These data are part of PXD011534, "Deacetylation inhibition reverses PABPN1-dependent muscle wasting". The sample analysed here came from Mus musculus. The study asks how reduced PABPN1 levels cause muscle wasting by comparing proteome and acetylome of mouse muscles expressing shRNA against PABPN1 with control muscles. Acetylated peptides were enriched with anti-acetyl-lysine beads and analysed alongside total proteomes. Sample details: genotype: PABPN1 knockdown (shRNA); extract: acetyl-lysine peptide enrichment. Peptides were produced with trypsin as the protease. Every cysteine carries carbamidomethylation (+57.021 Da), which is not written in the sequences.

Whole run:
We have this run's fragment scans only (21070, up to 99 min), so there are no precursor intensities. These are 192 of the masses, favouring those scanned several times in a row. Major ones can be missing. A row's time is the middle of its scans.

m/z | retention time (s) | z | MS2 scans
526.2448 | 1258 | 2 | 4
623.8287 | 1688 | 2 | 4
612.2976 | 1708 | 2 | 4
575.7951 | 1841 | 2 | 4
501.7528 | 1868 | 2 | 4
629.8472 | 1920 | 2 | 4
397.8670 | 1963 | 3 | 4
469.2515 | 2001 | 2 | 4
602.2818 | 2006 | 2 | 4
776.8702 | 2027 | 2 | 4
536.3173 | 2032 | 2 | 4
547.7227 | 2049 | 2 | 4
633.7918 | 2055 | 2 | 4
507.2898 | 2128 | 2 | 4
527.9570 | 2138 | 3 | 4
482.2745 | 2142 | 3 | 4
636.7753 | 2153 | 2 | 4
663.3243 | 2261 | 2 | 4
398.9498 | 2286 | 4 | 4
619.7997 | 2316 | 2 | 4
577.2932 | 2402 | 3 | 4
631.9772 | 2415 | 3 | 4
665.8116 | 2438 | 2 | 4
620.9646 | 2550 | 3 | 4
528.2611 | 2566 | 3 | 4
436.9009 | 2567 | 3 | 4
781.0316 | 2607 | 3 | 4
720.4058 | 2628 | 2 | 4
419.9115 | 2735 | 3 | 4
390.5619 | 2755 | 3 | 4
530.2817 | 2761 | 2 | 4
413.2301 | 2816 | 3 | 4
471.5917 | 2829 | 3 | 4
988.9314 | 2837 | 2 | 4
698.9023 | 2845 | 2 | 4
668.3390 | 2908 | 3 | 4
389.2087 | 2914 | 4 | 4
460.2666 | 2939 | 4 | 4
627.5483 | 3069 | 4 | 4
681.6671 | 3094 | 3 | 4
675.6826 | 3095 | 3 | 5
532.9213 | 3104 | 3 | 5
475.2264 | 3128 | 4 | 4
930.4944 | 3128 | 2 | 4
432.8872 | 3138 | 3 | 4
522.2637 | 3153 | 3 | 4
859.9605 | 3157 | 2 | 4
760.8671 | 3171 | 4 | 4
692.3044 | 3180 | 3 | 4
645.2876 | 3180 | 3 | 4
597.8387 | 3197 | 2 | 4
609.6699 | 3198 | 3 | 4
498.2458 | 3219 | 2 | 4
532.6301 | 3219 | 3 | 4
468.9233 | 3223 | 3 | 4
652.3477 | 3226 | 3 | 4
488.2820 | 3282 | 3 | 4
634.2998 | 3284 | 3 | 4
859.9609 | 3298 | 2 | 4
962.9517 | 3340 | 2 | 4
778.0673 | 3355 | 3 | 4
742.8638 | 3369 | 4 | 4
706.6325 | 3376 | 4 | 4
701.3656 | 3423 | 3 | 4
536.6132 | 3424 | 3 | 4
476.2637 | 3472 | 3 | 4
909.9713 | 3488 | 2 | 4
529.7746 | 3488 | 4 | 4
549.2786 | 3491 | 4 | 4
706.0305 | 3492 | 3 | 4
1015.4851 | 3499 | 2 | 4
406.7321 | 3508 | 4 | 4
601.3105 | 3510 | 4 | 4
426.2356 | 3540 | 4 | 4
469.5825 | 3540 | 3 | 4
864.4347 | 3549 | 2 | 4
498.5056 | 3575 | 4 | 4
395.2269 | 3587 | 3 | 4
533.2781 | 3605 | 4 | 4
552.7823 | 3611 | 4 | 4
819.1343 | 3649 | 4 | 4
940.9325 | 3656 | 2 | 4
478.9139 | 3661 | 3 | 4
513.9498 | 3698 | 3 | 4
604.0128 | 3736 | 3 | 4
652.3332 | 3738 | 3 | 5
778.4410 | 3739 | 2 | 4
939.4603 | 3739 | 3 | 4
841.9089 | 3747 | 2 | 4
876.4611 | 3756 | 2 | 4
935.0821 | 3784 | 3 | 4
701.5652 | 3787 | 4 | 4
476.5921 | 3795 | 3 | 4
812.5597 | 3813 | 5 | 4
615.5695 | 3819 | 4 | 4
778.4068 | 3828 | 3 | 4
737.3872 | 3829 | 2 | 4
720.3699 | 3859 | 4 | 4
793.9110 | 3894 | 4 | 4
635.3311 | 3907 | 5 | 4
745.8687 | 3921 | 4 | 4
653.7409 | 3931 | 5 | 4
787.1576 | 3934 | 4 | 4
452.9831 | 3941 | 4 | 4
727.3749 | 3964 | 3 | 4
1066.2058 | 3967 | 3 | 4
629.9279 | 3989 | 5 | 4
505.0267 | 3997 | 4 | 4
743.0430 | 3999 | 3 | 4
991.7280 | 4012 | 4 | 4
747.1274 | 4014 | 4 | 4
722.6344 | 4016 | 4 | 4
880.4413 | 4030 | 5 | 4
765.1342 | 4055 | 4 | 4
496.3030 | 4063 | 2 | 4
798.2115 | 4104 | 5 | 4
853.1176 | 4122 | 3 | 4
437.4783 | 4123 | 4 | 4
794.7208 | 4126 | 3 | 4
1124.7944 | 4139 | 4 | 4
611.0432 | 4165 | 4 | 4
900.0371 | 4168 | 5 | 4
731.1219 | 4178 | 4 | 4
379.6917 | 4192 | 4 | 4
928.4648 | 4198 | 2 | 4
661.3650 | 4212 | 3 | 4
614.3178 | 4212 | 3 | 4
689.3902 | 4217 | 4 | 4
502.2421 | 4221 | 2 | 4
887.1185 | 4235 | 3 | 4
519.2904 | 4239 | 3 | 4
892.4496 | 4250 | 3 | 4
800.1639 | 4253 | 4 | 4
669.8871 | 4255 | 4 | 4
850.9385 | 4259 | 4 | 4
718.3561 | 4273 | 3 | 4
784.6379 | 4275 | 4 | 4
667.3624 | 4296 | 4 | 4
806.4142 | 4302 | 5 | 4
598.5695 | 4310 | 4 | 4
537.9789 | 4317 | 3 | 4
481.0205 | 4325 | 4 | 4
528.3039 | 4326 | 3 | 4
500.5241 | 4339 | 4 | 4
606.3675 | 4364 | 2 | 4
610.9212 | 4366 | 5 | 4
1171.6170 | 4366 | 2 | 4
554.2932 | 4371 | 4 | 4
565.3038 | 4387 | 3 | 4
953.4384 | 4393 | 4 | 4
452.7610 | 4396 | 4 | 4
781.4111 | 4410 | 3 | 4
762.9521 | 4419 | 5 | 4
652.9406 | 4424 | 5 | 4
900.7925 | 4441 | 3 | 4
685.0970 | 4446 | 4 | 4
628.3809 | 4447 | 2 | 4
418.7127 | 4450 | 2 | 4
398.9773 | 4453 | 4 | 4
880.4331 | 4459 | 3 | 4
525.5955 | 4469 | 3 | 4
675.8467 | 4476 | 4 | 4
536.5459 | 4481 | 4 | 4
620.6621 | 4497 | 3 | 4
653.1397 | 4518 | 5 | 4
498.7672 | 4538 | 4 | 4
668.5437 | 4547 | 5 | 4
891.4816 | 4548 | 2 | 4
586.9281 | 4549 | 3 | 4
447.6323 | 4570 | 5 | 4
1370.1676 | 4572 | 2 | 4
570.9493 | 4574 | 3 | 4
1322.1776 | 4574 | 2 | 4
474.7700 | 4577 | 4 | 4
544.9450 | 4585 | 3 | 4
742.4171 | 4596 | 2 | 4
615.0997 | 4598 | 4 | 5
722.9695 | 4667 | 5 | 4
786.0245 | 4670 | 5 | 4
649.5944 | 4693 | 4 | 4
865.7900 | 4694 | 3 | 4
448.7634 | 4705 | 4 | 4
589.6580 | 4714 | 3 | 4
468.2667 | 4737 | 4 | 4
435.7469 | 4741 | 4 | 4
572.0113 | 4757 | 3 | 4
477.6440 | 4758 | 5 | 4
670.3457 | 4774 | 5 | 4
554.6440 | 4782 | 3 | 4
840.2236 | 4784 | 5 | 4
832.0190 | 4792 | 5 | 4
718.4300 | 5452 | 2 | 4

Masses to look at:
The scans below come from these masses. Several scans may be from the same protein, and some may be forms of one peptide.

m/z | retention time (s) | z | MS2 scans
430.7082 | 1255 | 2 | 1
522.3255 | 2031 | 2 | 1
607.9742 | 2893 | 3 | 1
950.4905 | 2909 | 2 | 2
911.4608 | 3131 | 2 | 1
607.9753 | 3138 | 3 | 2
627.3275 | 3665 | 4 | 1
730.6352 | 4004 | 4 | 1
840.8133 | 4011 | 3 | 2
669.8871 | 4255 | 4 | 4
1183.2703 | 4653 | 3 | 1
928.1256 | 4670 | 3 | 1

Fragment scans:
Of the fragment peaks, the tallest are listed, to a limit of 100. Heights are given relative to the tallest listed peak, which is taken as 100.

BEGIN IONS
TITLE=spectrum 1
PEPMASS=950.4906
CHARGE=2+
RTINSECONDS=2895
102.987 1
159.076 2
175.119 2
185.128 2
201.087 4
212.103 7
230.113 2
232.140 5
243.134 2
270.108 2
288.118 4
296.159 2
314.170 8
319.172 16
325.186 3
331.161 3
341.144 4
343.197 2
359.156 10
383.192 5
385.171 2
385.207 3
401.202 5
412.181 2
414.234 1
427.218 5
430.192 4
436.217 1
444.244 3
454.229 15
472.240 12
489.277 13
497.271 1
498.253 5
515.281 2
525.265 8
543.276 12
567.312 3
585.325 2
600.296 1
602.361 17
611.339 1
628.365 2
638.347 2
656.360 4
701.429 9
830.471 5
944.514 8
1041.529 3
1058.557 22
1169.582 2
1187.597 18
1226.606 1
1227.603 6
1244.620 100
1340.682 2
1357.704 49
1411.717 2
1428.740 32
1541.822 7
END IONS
Peak annotations: 175.119: y1 +R; 232.140: y2 +G; 319.172: y3 +S; 489.277: y4 +K(ac); 602.361: y5 +L; 701.429: y6 +V; 830.471: y7 +E; 944.514: y8 +N; 1058.557: y9 +N; 1187.597: y10 +E; 1244.620: y11 +G; 1357.704: y12 +L; 1428.740: y13 +A; 1541.822: y14 +L; 159.076: b2 +AS; 230.113: b3 +A; 359.156: b4 +E; 472.240: b5 +L; 543.276: b6 +A; 656.360: b7 +L; 1041.529: y9-17; 1169.582: y10-18; 1226.606: y11-18; 1227.603: y11-17; 1340.682: y12-17; 212.103: b3-18; 341.144: b4-18; 454.229: b5-18; 525.265: b6-18; 638.347: b7-18; 331.161: a4; 444.244: a5; 515.281: a6; 628.365: a7; 185.128: internal LA; 201.087: internal AE; 243.134: internal EL; 270.108: internal SAE-18; 288.118: internal SAE; 296.159: internal AEL-18; 314.170: internal AEL; 385.207: internal AELA; 401.202: internal SAEL
Putative IDs:
- ASAELALGENNEVLK(ac)SGR, probability 0.99
Protein: Aspartate aminotransferase, mitochondrial (Got2, P05202)

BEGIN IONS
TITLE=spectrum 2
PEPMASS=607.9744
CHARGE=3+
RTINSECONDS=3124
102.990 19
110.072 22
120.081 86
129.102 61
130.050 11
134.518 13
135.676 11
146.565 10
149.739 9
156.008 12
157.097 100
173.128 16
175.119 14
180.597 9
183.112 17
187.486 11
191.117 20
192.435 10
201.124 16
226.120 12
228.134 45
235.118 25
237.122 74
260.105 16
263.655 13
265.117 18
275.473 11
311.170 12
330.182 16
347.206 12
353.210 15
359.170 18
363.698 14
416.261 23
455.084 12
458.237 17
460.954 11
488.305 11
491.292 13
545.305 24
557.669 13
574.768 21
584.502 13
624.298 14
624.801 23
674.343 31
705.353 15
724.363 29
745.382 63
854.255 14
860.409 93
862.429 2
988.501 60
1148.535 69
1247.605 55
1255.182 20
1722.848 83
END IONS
Peak annotations: 175.119: y1 +R; 416.261: y3 +AK(ac); 545.305: y4 +E; 674.343: y5 +E; 745.382: y6 +A; 860.409: y7 +D; 988.501: y8 +K; 1148.535: y9 +C; 574.768: y9^2+; 1247.605: y10 +V; 724.363: y12^2+ +TV; 1722.848: y15 +GAF; 157.097: b2 +VG; 228.134: b3 +A; 458.237: b5-18; 129.102: a2; 173.128: internal TV-28; 183.112: internal TV-18; 201.124: internal TV; 260.105: internal VC; 120.081: immonium F
Putative IDs:
- VGAFTVVCKDAEEAK(ac)R, probability 0.99
Protein: Aspartate aminotransferase, mitochondrial (Got2, P05202)

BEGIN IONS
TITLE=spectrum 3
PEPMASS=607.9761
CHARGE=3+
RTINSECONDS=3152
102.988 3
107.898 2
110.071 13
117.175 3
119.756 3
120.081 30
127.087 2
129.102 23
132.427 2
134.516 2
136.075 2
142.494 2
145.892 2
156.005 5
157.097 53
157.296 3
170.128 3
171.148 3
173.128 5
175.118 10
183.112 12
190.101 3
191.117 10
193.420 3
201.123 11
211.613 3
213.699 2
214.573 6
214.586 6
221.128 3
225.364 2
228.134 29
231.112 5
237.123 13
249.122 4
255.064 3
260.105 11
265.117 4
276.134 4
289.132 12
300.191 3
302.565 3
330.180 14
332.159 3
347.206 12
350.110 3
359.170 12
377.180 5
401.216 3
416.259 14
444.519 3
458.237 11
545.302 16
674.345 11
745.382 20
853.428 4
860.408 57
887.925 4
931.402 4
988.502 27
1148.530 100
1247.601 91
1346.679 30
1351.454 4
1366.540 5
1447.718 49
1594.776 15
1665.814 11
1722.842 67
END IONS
The same precursor as scan 2 and at about the same time. The peaks in common include scan 2's y4, y5, y6, y7, y8, y9, y10 and y15.
Peak annotations: 175.118: y1 +R; 416.259: y3 +AK(ac); 545.302: y4 +E; 674.345: y5 +E; 745.382: y6 +A; 860.408: y7 +D; 988.502: y8 +K; 1148.530: y9 +C; 1247.601: y10 +V; 1346.679: y11 +V; 1447.718: y12 +T; 1594.776: y13 +F; 1665.814: y14 +A; 1722.842: y15 +G; 157.097: b2 +VG; 228.134: b3 +A; 458.237: b5-18; 129.102: a2; 173.128: internal TV-28; 183.112: internal TV-18; 201.123: internal TV; 221.128: internal FT-28; 231.112: internal FT-18; 249.122: internal FT; 260.105: internal VC; 276.134: internal GAF; 289.132: internal CK; 300.191: internal TVV; 377.180: internal GAFT; 120.081: immonium F
Putative IDs:
- VGAFTVVCKDAEEAK(ac)R, probability 0.99
Protein: Aspartate aminotransferase, mitochondrial (Got2, P05202)

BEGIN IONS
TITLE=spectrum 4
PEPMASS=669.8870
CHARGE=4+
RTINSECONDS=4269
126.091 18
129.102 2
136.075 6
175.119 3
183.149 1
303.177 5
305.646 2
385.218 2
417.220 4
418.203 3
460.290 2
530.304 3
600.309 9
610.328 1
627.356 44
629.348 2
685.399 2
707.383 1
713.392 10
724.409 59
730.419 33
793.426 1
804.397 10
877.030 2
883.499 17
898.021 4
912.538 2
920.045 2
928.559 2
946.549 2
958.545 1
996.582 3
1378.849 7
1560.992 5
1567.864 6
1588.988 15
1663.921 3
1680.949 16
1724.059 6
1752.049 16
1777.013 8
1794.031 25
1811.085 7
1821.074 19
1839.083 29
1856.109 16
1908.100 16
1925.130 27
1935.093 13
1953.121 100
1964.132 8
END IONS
Peak annotations: 175.119: y1 +R; 303.177: y3 +GA; 417.220: y4 +N; 530.304: y5 +L; 627.356: y6 +P; 724.409: y7 +P; 1567.864: y14; 1680.949: y15 +L; 1794.031: y16 +I; 1964.132: y17 +K(ac); 385.218: b3 +RVE; 600.309: b5 +SQ; 713.392: b6 +L; 883.499: b7 +K(ac); 996.582: b8 +I; 1378.849: b11 +LIR; 460.290: b11^3+; 1588.988: b13 +PL; 1752.049: b14 +Y; 1839.083: b15 +S; 920.045: b15^2+; 1953.121: b16 +N; 610.328: y6-17; 707.383: y7-17; 1663.921: y15-17; 1777.013: y16-17; 1821.074: b15-18; 685.399: a6; 1560.992: a13; 1724.059: a14; 1811.085: a15; 1925.130: a16; 126.091: immonium K(ac)-17; 136.075: immonium Y
Putative IDs:
- RVESQLK(ac)ILIRPLYSNPPLNGAR, probability 0.99
Protein: Aspartate aminotransferase, mitochondrial (Got2, P05202)

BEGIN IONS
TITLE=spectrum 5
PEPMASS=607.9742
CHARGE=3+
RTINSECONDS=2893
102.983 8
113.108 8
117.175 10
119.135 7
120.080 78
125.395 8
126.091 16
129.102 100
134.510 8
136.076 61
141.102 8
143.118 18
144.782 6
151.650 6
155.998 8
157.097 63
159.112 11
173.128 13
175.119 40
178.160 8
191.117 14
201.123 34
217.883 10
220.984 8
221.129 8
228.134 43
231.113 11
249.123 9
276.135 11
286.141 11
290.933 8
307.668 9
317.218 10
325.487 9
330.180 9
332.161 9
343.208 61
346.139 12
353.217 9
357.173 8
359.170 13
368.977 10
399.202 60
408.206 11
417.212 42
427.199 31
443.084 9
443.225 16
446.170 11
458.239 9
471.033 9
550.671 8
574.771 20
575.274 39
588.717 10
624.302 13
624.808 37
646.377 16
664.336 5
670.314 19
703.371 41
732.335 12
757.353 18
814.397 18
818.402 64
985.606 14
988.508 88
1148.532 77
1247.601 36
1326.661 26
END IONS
The same precursor as scan 2, but 4 min earlier. A modification may sit on another residue here, which would move the fragments between the two sites. Shared peaks include scan 2's b2, b3, y1, y8, y9, y9^2+ and y10.
Peak annotations: 175.119: y1 +R; 703.371: y6; 818.402: y7 +D; 988.508: y8 +K(ac); 1148.532: y9 +C; 574.771: y9^2+; 1247.601: y10 +V; 624.302: y10^2+; 157.097: b2 +VG; 228.134: b3 +A; 307.668: y5-18^2+; 458.239: b5-18; 129.102: a2; 173.128: internal TV-28; 201.123: internal TV; 221.129: internal FT-28; 231.113: internal FT-18; 249.123: internal FT; 276.135: internal GAF; 286.141: internal K(ac)D; 357.173: internal K(ac)DA; 446.170: internal CK(ac)D; 120.080: immonium F; 126.091: immonium K(ac)-17; 143.118: immonium K(ac)
Putative IDs:
- VGAFTVVCK(ac)DAEEAKR, probability 0.99
Protein: Aspartate aminotransferase, mitochondrial (Got2, P05202)

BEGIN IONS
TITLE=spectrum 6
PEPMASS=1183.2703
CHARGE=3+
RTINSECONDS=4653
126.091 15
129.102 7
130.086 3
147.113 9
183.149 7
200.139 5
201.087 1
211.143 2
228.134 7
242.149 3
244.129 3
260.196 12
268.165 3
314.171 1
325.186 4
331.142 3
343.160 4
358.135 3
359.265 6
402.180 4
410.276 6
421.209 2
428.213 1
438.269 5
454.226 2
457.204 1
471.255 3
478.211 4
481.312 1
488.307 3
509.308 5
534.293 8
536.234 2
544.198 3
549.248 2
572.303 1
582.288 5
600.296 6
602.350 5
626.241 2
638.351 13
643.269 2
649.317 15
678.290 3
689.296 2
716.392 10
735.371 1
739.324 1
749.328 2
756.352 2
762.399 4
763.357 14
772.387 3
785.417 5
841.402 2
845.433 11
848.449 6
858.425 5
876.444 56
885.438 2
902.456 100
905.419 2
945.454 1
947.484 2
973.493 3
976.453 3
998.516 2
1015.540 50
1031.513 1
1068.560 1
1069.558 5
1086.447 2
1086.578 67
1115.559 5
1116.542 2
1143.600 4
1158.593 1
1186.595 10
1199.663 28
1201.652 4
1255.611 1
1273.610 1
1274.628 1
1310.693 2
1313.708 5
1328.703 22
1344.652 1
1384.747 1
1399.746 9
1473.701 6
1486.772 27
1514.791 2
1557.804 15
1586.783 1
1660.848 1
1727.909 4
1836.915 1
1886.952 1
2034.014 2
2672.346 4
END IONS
Peak annotations: 147.113: y1 +K; 260.196: y2 +L; 359.265: y3 +V; 488.307: y4 +E; 602.350: y5 +N; 716.392: y6 +N; 845.433: y7 +E; 902.456: y8 +G; 1015.540: y9 +L; 1199.663: y11 +LA; 1328.703: y12 +E; 1399.746: y13 +A; 1486.772: y14 +S; 1557.804: y15 +A; 1727.909: y16 +K(ac); 2672.346: y25; 228.134: b2 +NL; 343.160: b3 +D; 471.255: b4 +K; 600.296: b5 +E; 763.357: b6 +Y; 876.444: b7 +L; 973.493: b8 +P; 1086.578: b9 +I; 1143.600: b10 +G; 572.303: b10^2+; 1313.708: b12 +GL; 1384.747: b13 +A; 1660.848: b15 +EF; 1031.513: b18^2+ +CK(ac)A; 129.102: y1-18; 130.086: y1-17; 885.438: y8-17; 998.516: y9-17; 1310.693: y12-18; 735.371: y14-17^2+; 454.226: b4-17; 582.288: b5-18; 858.425: b7-18; 1068.560: b9-18; 1069.558: b9-17; 200.139: a2; 848.449: a7; 183.149: internal LP-28; 201.087: internal AE; 211.143: internal LP; 242.149: internal K(ac)A; 244.129: internal DK; 268.165: internal PIG; 314.171: internal LAE; 325.186: internal PIGG; 331.142: internal CK(ac); 358.135: internal ENN; 402.180: internal CK(ac)A; 421.209: internal KEY; 438.269: internal PIGGL; 457.204: internal NNEV; 478.211: internal FCK(ac); 509.308: internal PIGGLA; 534.293: internal KEYL; 536.234: internal DKEY; 549.248: internal FCK(ac)A; 126.091: immonium K(ac)-17
Putative IDs:
- NLDKEYLPIGGLAEFCK(ac)ASAELALGENNEVLK, probability 0.99
Protein: Aspartate aminotransferase, mitochondrial (Got2, P05202)

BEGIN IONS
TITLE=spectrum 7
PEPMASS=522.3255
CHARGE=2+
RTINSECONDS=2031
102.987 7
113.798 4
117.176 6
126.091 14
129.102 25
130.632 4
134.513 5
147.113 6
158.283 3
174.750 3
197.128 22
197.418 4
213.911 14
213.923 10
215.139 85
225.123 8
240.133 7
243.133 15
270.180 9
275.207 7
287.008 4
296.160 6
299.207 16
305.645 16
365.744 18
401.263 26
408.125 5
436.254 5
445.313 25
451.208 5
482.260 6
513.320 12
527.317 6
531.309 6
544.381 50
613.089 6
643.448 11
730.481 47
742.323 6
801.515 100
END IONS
Peak annotations: 147.113: y1 +K; 275.207: y2 +K; 445.313: y3 +K(ac); 544.381: y4 +V; 643.448: y5 +V; 730.481: y6 +S; 365.744: y6^2+; 801.515: y7 +A; 401.263: y7^2+; 243.133: b2 +EI; 129.102: y1-18; 225.123: b2-18; 296.160: b3-18; 482.260: b5-18; 215.139: a2; 513.320: precursor-18^2+; 270.180: internal VK(ac); 299.207: internal K(ac)K; 126.091: immonium K(ac)-17
Putative IDs:
- EIASVVK(ac)KK, probability 0.90
- EIASVVKK(ac)K, probability 0.10
Protein: Aspartate aminotransferase, mitochondrial (Got2, P05202)

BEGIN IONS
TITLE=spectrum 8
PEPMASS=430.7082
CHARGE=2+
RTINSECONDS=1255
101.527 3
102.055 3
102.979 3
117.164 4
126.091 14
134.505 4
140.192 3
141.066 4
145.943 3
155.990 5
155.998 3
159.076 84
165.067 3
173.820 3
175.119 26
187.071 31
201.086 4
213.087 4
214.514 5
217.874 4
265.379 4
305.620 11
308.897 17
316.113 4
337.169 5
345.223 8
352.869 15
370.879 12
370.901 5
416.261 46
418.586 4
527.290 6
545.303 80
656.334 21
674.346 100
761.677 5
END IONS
Compared with scan 2, this peptide measures about 961.50 Da lighter. Recurring here: scan 2's y1, y3, y4 and y5.
Peak annotations: 175.119: y1 +R; 345.223: y2 +K(ac); 416.261: y3 +A; 545.303: y4 +E; 674.346: y5 +E; 187.071: b2 +DA; 316.113: b3 +E; 527.290: y4-18; 656.334: y5-18; 159.076: a2; 201.086: internal AE; 102.055: immonium E; 126.091: immonium K(ac)-17
Putative IDs:
- DAEEAK(ac)R, probability 0.98
Protein: Aspartate aminotransferase, mitochondrial (Got2, P05202)

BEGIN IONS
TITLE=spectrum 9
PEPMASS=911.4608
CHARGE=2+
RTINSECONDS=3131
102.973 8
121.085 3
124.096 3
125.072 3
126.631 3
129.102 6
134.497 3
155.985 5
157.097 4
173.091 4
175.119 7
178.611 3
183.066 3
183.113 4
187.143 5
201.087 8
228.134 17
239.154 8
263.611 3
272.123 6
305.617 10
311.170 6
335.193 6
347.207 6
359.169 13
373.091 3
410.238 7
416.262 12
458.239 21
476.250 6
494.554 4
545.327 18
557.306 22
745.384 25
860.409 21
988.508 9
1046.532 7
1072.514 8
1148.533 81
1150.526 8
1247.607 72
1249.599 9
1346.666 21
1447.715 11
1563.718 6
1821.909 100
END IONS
The same neutral mass as scan 3, at another charge and at about the same time. Recurring here: scan 3's y3, y6, y7, y8, y9, y10, y11 and y12.
Peak annotations: 175.119: y1 +R; 416.262: y3 +AK(ac); 745.384: y6 +AEE; 860.409: y7 +D; 988.508: y8 +K; 1148.533: y9 +C; 1247.607: y10 +V; 1346.666: y11 +V; 1447.715: y12 +T; 157.097: b2 +VG; 228.134: b3 +A; 476.250: b5 +FT; 458.239: b5-18; 557.306: b6-18; 129.102: a2; 1821.909: precursor; 173.091: internal AE-28; 201.087: internal AE
Putative IDs:
- VGAFTVVCKDAEEAK(ac)R, probability 0.99
Protein: Aspartate aminotransferase, mitochondrial (Got2, P05202)

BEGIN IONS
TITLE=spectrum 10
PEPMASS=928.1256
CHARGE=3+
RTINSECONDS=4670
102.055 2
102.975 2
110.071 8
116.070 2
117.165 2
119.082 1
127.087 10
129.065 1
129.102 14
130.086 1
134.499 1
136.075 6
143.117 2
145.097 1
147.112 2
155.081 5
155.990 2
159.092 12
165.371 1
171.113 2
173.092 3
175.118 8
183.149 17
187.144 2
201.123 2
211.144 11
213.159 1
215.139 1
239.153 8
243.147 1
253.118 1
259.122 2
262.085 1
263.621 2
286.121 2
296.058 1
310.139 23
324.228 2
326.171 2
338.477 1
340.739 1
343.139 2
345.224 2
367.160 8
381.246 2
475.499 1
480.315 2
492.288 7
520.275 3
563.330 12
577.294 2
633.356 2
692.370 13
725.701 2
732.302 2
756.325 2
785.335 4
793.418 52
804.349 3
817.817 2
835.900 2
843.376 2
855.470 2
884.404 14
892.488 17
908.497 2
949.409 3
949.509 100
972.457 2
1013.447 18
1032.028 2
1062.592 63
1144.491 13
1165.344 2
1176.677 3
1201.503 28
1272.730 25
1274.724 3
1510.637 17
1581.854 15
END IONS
Peak annotations: 175.118: y1 +R; 345.224: y2 +K(ac); 492.288: y3 +F; 563.330: y4 +A; 692.370: y5 +E; 793.418: y6 +T; 892.488: y7 +V; 949.509: y8 +G; 1062.592: y9 +L; 1272.730: y11 +PI; 1581.854: y14 +PPD; 785.335: b6; 884.404: b7 +V; 1013.447: b8 +E; 1144.491: b9 +M; 1201.503: b10 +G; 1510.637: b13 +PPD; 804.349: b14^2+ +P; 343.139: b3-18; 127.087: internal GP-28; 155.081: internal GP; 171.113: internal LG; 183.149: internal PI-28; 201.123: internal VT; 211.144: internal PI; 286.121: internal MGP; 310.139: internal PPD; 324.228: internal PIL; 326.171: internal DPI; 367.160: internal GPPD; 381.246: internal PILG; 480.315: internal PILGV; 520.275: internal PPDPI; 633.356: internal PPDPIL; 102.055: immonium E; 110.071: immonium H; 143.117: immonium K(ac); 159.092: immonium W
Putative IDs:
- SSWWTHVEMGPPDPILGVTEAFK(ac)R, probability 0.99
Protein: Aspartate aminotransferase, mitochondrial (Got2, P05202)

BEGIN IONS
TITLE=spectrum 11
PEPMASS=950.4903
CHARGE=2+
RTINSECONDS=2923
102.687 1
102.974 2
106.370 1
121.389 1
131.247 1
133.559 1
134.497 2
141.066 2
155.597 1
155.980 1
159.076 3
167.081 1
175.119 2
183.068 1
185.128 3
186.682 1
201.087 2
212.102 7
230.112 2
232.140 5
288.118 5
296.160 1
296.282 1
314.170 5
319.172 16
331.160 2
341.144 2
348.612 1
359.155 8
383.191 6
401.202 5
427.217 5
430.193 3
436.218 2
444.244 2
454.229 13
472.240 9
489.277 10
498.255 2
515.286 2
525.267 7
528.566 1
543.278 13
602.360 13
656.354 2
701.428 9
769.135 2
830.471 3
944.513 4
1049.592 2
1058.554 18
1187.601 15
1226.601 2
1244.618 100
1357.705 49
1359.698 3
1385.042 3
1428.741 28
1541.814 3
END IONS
The same precursor as scan 1 and at about the same time. Shared peaks include scan 1's y7, y8, y9, y10, y11, y12, y13 and y14.
Peak annotations: 175.119: y1 +R; 232.140: y2 +G; 319.172: y3 +S; 489.277: y4 +K(ac); 602.360: y5 +L; 701.428: y6 +V; 830.471: y7 +E; 944.513: y8 +N; 1058.554: y9 +N; 1187.601: y10 +E; 1244.618: y11 +G; 1357.705: y12 +L; 1428.741: y13 +A; 1541.814: y14 +L; 159.076: b2 +AS; 230.112: b3 +A; 359.155: b4 +E; 472.240: b5 +L; 543.278: b6 +A; 656.354: b7 +L; 1226.601: y11-18; 141.066: b2-18; 212.102: b3-18; 341.144: b4-18; 454.229: b5-18; 525.267: b6-18; 331.160: a4; 444.244: a5; 185.128: internal LA; 201.087: internal AE; 288.118: internal SAE; 296.160: internal AEL-18; 314.170: internal AEL; 401.202: internal SAEL
Putative IDs:
- ASAELALGENNEVLK(ac)SGR, probability 0.99
Protein: Aspartate aminotransferase, mitochondrial (Got2, P05202)

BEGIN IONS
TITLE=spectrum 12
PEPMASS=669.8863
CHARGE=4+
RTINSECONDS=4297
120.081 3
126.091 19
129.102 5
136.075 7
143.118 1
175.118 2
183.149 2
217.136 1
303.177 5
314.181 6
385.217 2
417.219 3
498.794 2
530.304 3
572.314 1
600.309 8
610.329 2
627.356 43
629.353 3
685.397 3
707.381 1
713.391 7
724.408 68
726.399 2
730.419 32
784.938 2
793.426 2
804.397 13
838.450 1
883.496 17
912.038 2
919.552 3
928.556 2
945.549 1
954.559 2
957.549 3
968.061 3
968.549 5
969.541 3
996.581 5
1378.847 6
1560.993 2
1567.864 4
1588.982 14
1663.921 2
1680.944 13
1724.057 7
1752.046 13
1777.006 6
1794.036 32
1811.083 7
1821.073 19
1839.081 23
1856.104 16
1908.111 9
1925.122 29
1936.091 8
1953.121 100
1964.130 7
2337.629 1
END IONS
Same precursor as scan 4 and at about the same time. Shared peaks include that scan's y4, y5, y6, y7, y14, y15, y16 and y17.
Peak annotations: 175.118: y1 +R; 303.177: y3 +GA; 417.219: y4 +N; 530.304: y5 +L; 627.356: y6 +P; 314.181: y6^2+; 724.408: y7 +P; 838.450: y8 +N; 1567.864: y14; 1680.944: y15 +L; 1794.036: y16 +I; 1964.130: y17 +K(ac); 385.217: b3 +RVE; 600.309: b5 +SQ; 713.391: b6 +L; 883.496: b7 +K(ac); 996.581: b8 +I; 498.794: b8^2+; 1378.847: b11 +LIR; 1588.982: b13 +PL; 1752.046: b14 +Y; 1839.081: b15 +S; 1953.121: b16 +N; 610.329: y6-17; 707.381: y7-17; 1663.921: y15-17; 1777.006: y16-17; 120.081: b2-17^2+; 1821.073: b15-18; 1936.091: b16-17; 968.061: b16-18^2+; 968.549: b16-17^2+; 572.314: a5; 685.397: a6; 1560.993: a13; 1724.057: a14; 1811.083: a15; 1925.122: a16; 126.091: immonium K(ac)-17; 136.075: immonium Y; 143.118: immonium K(ac)
Putative IDs:
- RVESQLK(ac)ILIRPLYSNPPLNGAR, probability 0.99
Protein: Aspartate aminotransferase, mitochondrial (Got2, P05202)

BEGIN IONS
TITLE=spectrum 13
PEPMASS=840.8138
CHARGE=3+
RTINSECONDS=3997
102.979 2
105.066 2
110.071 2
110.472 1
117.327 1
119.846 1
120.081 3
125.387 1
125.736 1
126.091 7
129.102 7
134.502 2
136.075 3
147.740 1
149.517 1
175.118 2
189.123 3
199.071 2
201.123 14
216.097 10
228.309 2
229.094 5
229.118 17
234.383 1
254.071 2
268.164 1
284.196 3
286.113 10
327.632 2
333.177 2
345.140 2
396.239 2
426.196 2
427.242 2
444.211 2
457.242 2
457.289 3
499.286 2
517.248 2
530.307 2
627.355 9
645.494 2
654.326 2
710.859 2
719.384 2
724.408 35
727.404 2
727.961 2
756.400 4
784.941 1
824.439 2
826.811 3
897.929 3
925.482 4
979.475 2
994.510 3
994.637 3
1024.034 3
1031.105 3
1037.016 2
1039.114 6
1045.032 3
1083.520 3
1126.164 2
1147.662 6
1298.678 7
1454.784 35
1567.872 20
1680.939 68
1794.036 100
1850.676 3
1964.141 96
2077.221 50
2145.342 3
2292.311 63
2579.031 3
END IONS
Compared with scan 12, the neutral mass is about 156.10 Da lighter. Recurring here: scan 12's y1, y5, y6, y7, y14, y15, y16 and y17. Moved by the same mass: scan 12's b3 to 229.118 (b2 here), b5 to 444.211 (b4 here).
Peak annotations: 175.118: y1 +R; 530.307: y5; 627.355: y6 +P; 724.408: y7 +P; 925.482: y9 +SN; 1298.678: y12 +PLY; 1454.784: y13 +R; 1567.872: y14 +I; 1680.939: y15 +L; 1794.036: y16 +I; 1964.141: y17 +K(ac); 2077.221: y18 +L; 1039.114: y18^2+; 2292.311: y20 +SQ; 229.118: b2 +VE; 444.211: b4 +SQ; 719.384: y13-17^2+; 426.196: b4-18; 201.123: a2; 216.097: internal SQ; 284.196: internal LK(ac); 345.140: internal ESQ; 499.286: internal SQLK(ac); 126.091: immonium K(ac)-17; 136.075: immonium Y
Putative IDs:
- VESQLK(ac)ILIRPLYSNPPLNGAR, probability 0.99
Protein: Aspartate aminotransferase, mitochondrial (Got2, P05202)

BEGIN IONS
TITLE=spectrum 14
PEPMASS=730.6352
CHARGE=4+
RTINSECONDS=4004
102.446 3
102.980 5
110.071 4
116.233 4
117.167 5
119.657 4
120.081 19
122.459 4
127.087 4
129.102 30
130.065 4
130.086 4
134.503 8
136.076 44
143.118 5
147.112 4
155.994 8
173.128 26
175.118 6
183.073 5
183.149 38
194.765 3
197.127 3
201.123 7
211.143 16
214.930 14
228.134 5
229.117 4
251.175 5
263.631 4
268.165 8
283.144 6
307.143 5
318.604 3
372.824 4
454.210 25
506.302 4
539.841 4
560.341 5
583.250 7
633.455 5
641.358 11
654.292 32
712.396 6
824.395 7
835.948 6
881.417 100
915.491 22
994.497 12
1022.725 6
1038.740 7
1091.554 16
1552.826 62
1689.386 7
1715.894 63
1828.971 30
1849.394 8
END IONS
Peak annotations: 147.112: y1 +K; 307.143: y2 +C; 454.210: y3 +F; 583.250: y4 +E; 654.292: y5 +A; 824.395: y7 +GL; 881.417: y8 +G; 994.497: y9 +I; 1091.554: y10 +P; 641.358: b6; 712.396: b7 +A; 1552.826: b14; 1715.894: b15 +Y; 1828.971: b16 +L; 129.102: y1-18; 130.086: y1-17; 183.149: internal LP-28; 201.123: internal LD-28; 211.143: internal LP; 228.134: internal NL; 229.117: internal LD; 268.165: internal PIG; 120.081: immonium F; 136.076: immonium Y; 143.118: immonium K(ac)
Putative IDs:
- KAEAQIAAKNLDK(ac)EYLPIGGLAEFCK, probability 0.75
- KAEAQIAAK(ac)NLDKEYLPIGGLAEFCK, probability 0.20
Protein: Aspartate aminotransferase, mitochondrial (Got2, P05202)

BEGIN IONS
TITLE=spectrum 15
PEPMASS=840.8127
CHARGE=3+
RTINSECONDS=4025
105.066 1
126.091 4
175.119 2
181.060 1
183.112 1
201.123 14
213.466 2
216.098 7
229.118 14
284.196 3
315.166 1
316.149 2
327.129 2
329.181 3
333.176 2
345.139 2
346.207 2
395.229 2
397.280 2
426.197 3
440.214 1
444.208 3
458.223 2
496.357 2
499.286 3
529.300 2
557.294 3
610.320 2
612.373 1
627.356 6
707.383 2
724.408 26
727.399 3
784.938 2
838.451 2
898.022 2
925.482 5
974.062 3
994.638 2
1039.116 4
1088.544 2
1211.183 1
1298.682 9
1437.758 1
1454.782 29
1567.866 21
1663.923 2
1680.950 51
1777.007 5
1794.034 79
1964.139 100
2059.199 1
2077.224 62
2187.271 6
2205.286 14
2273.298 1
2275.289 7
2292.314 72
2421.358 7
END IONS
Same precursor as scan 13 and at about the same time. The peaks in common include that scan's y13, y14, y15, y16, y17, y18, y18^2+ and y20.
Peak annotations: 175.119: y1 +R; 627.356: y6; 724.408: y7 +P; 838.451: y8 +N; 925.482: y9 +S; 1088.544: y10 +Y; 1298.682: y12 +PL; 1454.782: y13 +R; 1567.866: y14 +I; 1680.950: y15 +L; 1794.034: y16 +I; 1964.139: y17 +K(ac); 2077.224: y18 +L; 1039.116: y18^2+; 2205.286: y19 +Q; 2292.314: y20 +S; 2421.358: y21 +E; 1211.183: y21^2+; 229.118: b2 +VE; 316.149: b3 +S; 444.208: b4 +Q; 557.294: b5 +L; 727.399: b6 +K(ac); 2275.289: b20; 707.383: y7-17; 1437.758: y13-17; 1663.923: y15-17; 1777.007: y16-17; 974.062: y17-17^2+; 2059.199: y18-18; 2187.271: y19-18; 426.197: b4-18; 201.123: a2; 529.300: a5; 216.098: internal SQ; 284.196: internal LK(ac); 327.129: internal ESQ-18; 329.181: internal SQL; 345.139: internal ESQ; 397.280: internal LK(ac)I; 458.223: internal ESQL; 496.357: internal ILIR; 499.286: internal SQLK(ac); 126.091: immonium K(ac)-17
Putative IDs:
- VESQLK(ac)ILIRPLYSNPPLNGAR, probability 0.99
Protein: Aspartate aminotransferase, mitochondrial (Got2, P05202)

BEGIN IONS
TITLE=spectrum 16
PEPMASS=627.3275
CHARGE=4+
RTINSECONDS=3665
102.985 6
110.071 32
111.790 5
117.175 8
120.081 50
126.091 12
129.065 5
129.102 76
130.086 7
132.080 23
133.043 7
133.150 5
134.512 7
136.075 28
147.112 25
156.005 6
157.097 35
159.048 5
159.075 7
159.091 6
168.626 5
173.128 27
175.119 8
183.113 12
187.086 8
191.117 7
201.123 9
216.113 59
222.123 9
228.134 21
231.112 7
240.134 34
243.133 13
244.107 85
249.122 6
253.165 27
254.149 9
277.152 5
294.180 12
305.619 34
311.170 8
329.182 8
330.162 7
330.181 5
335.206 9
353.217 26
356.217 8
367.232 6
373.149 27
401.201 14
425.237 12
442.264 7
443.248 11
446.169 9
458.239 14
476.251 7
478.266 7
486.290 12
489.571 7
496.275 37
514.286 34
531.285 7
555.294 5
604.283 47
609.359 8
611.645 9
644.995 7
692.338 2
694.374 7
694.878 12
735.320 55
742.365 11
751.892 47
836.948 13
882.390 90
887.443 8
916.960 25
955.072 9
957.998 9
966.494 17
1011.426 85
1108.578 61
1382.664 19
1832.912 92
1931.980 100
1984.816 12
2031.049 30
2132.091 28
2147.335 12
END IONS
Compared with scan 9, the neutral mass is about 684.37 Da heavier. The peaks in common include scan 9's b2, b3 and b5. Shifted by that mass: that scan's y9 to 1832.912 (y15 here), y10 to 1931.980 (y16 here), y11 to 2031.049 (y17 here), y12 to 2132.091 (y18 here).
Peak annotations: 147.112: y1 +K; 694.374: y12^2+; 751.892: y13^2+ +D; 836.948: y14^2+ +K(ac); 1832.912: y15 +C; 916.960: y15^2+; 611.645: y15^3+; 1931.980: y16 +V; 966.494: y16^2+; 2031.049: y17 +V; 2132.091: y18 +T; 157.097: b2 +VG; 228.134: b3 +A; 476.251: b5 +FT; 130.086: y1-17; 458.239: b5-18; 129.102: a2; 311.170: internal EAK-18; 329.182: internal EAK; 446.169: internal CK(ac)D; 120.081: immonium F; 126.091: immonium K(ac)-17; 133.043: immonium C(cam)
Putative IDs:
- VGAFTVVCK(ac)DAEEAKRVESQLK, probability 0.90
Protein: Aspartate aminotransferase, mitochondrial (Got2, P05202)

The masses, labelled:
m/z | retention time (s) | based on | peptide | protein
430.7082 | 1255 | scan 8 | DAEEAK(ac)R | Got2
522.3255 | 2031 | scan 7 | EIASVVK(ac)KK (site uncertain) | Got2
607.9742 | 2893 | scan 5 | VGAFTVVCK(ac)DAEEAKR | Got2
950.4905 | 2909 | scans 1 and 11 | ASAELALGENNEVLK(ac)SGR | Got2
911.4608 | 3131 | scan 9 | VGAFTVVCKDAEEAK(ac)R | Got2
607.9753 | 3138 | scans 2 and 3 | VGAFTVVCKDAEEAK(ac)R | Got2
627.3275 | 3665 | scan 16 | VGAFTVVCK(ac)DAEEAKRVESQLK | Got2
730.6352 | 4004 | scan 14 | KAEAQIAAKNLDK(ac)EYLPIGGLAEFCK (site uncertain) | Got2
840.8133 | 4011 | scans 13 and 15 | VESQLK(ac)ILIRPLYSNPPLNGAR | Got2
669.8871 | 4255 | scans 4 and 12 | RVESQLK(ac)ILIRPLYSNPPLNGAR | Got2
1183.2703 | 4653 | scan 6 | NLDKEYLPIGGLAEFCK(ac)ASAELALGENNEVLK | Got2
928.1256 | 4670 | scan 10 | SSWWTHVEMGPPDPILGVTEAFK(ac)R | Got2

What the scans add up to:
- Scans 1, 2, 3, 4, 5, 6, 7, 8, 9, 10, 11, 12, 13, 14, 15 and 16: 10 peptides of Aspartate aminotransferase, mitochondrial (Got2, P05202). These scans cover residues 30-53, 82-125, 228-236 and 288-325 of its 430 residues.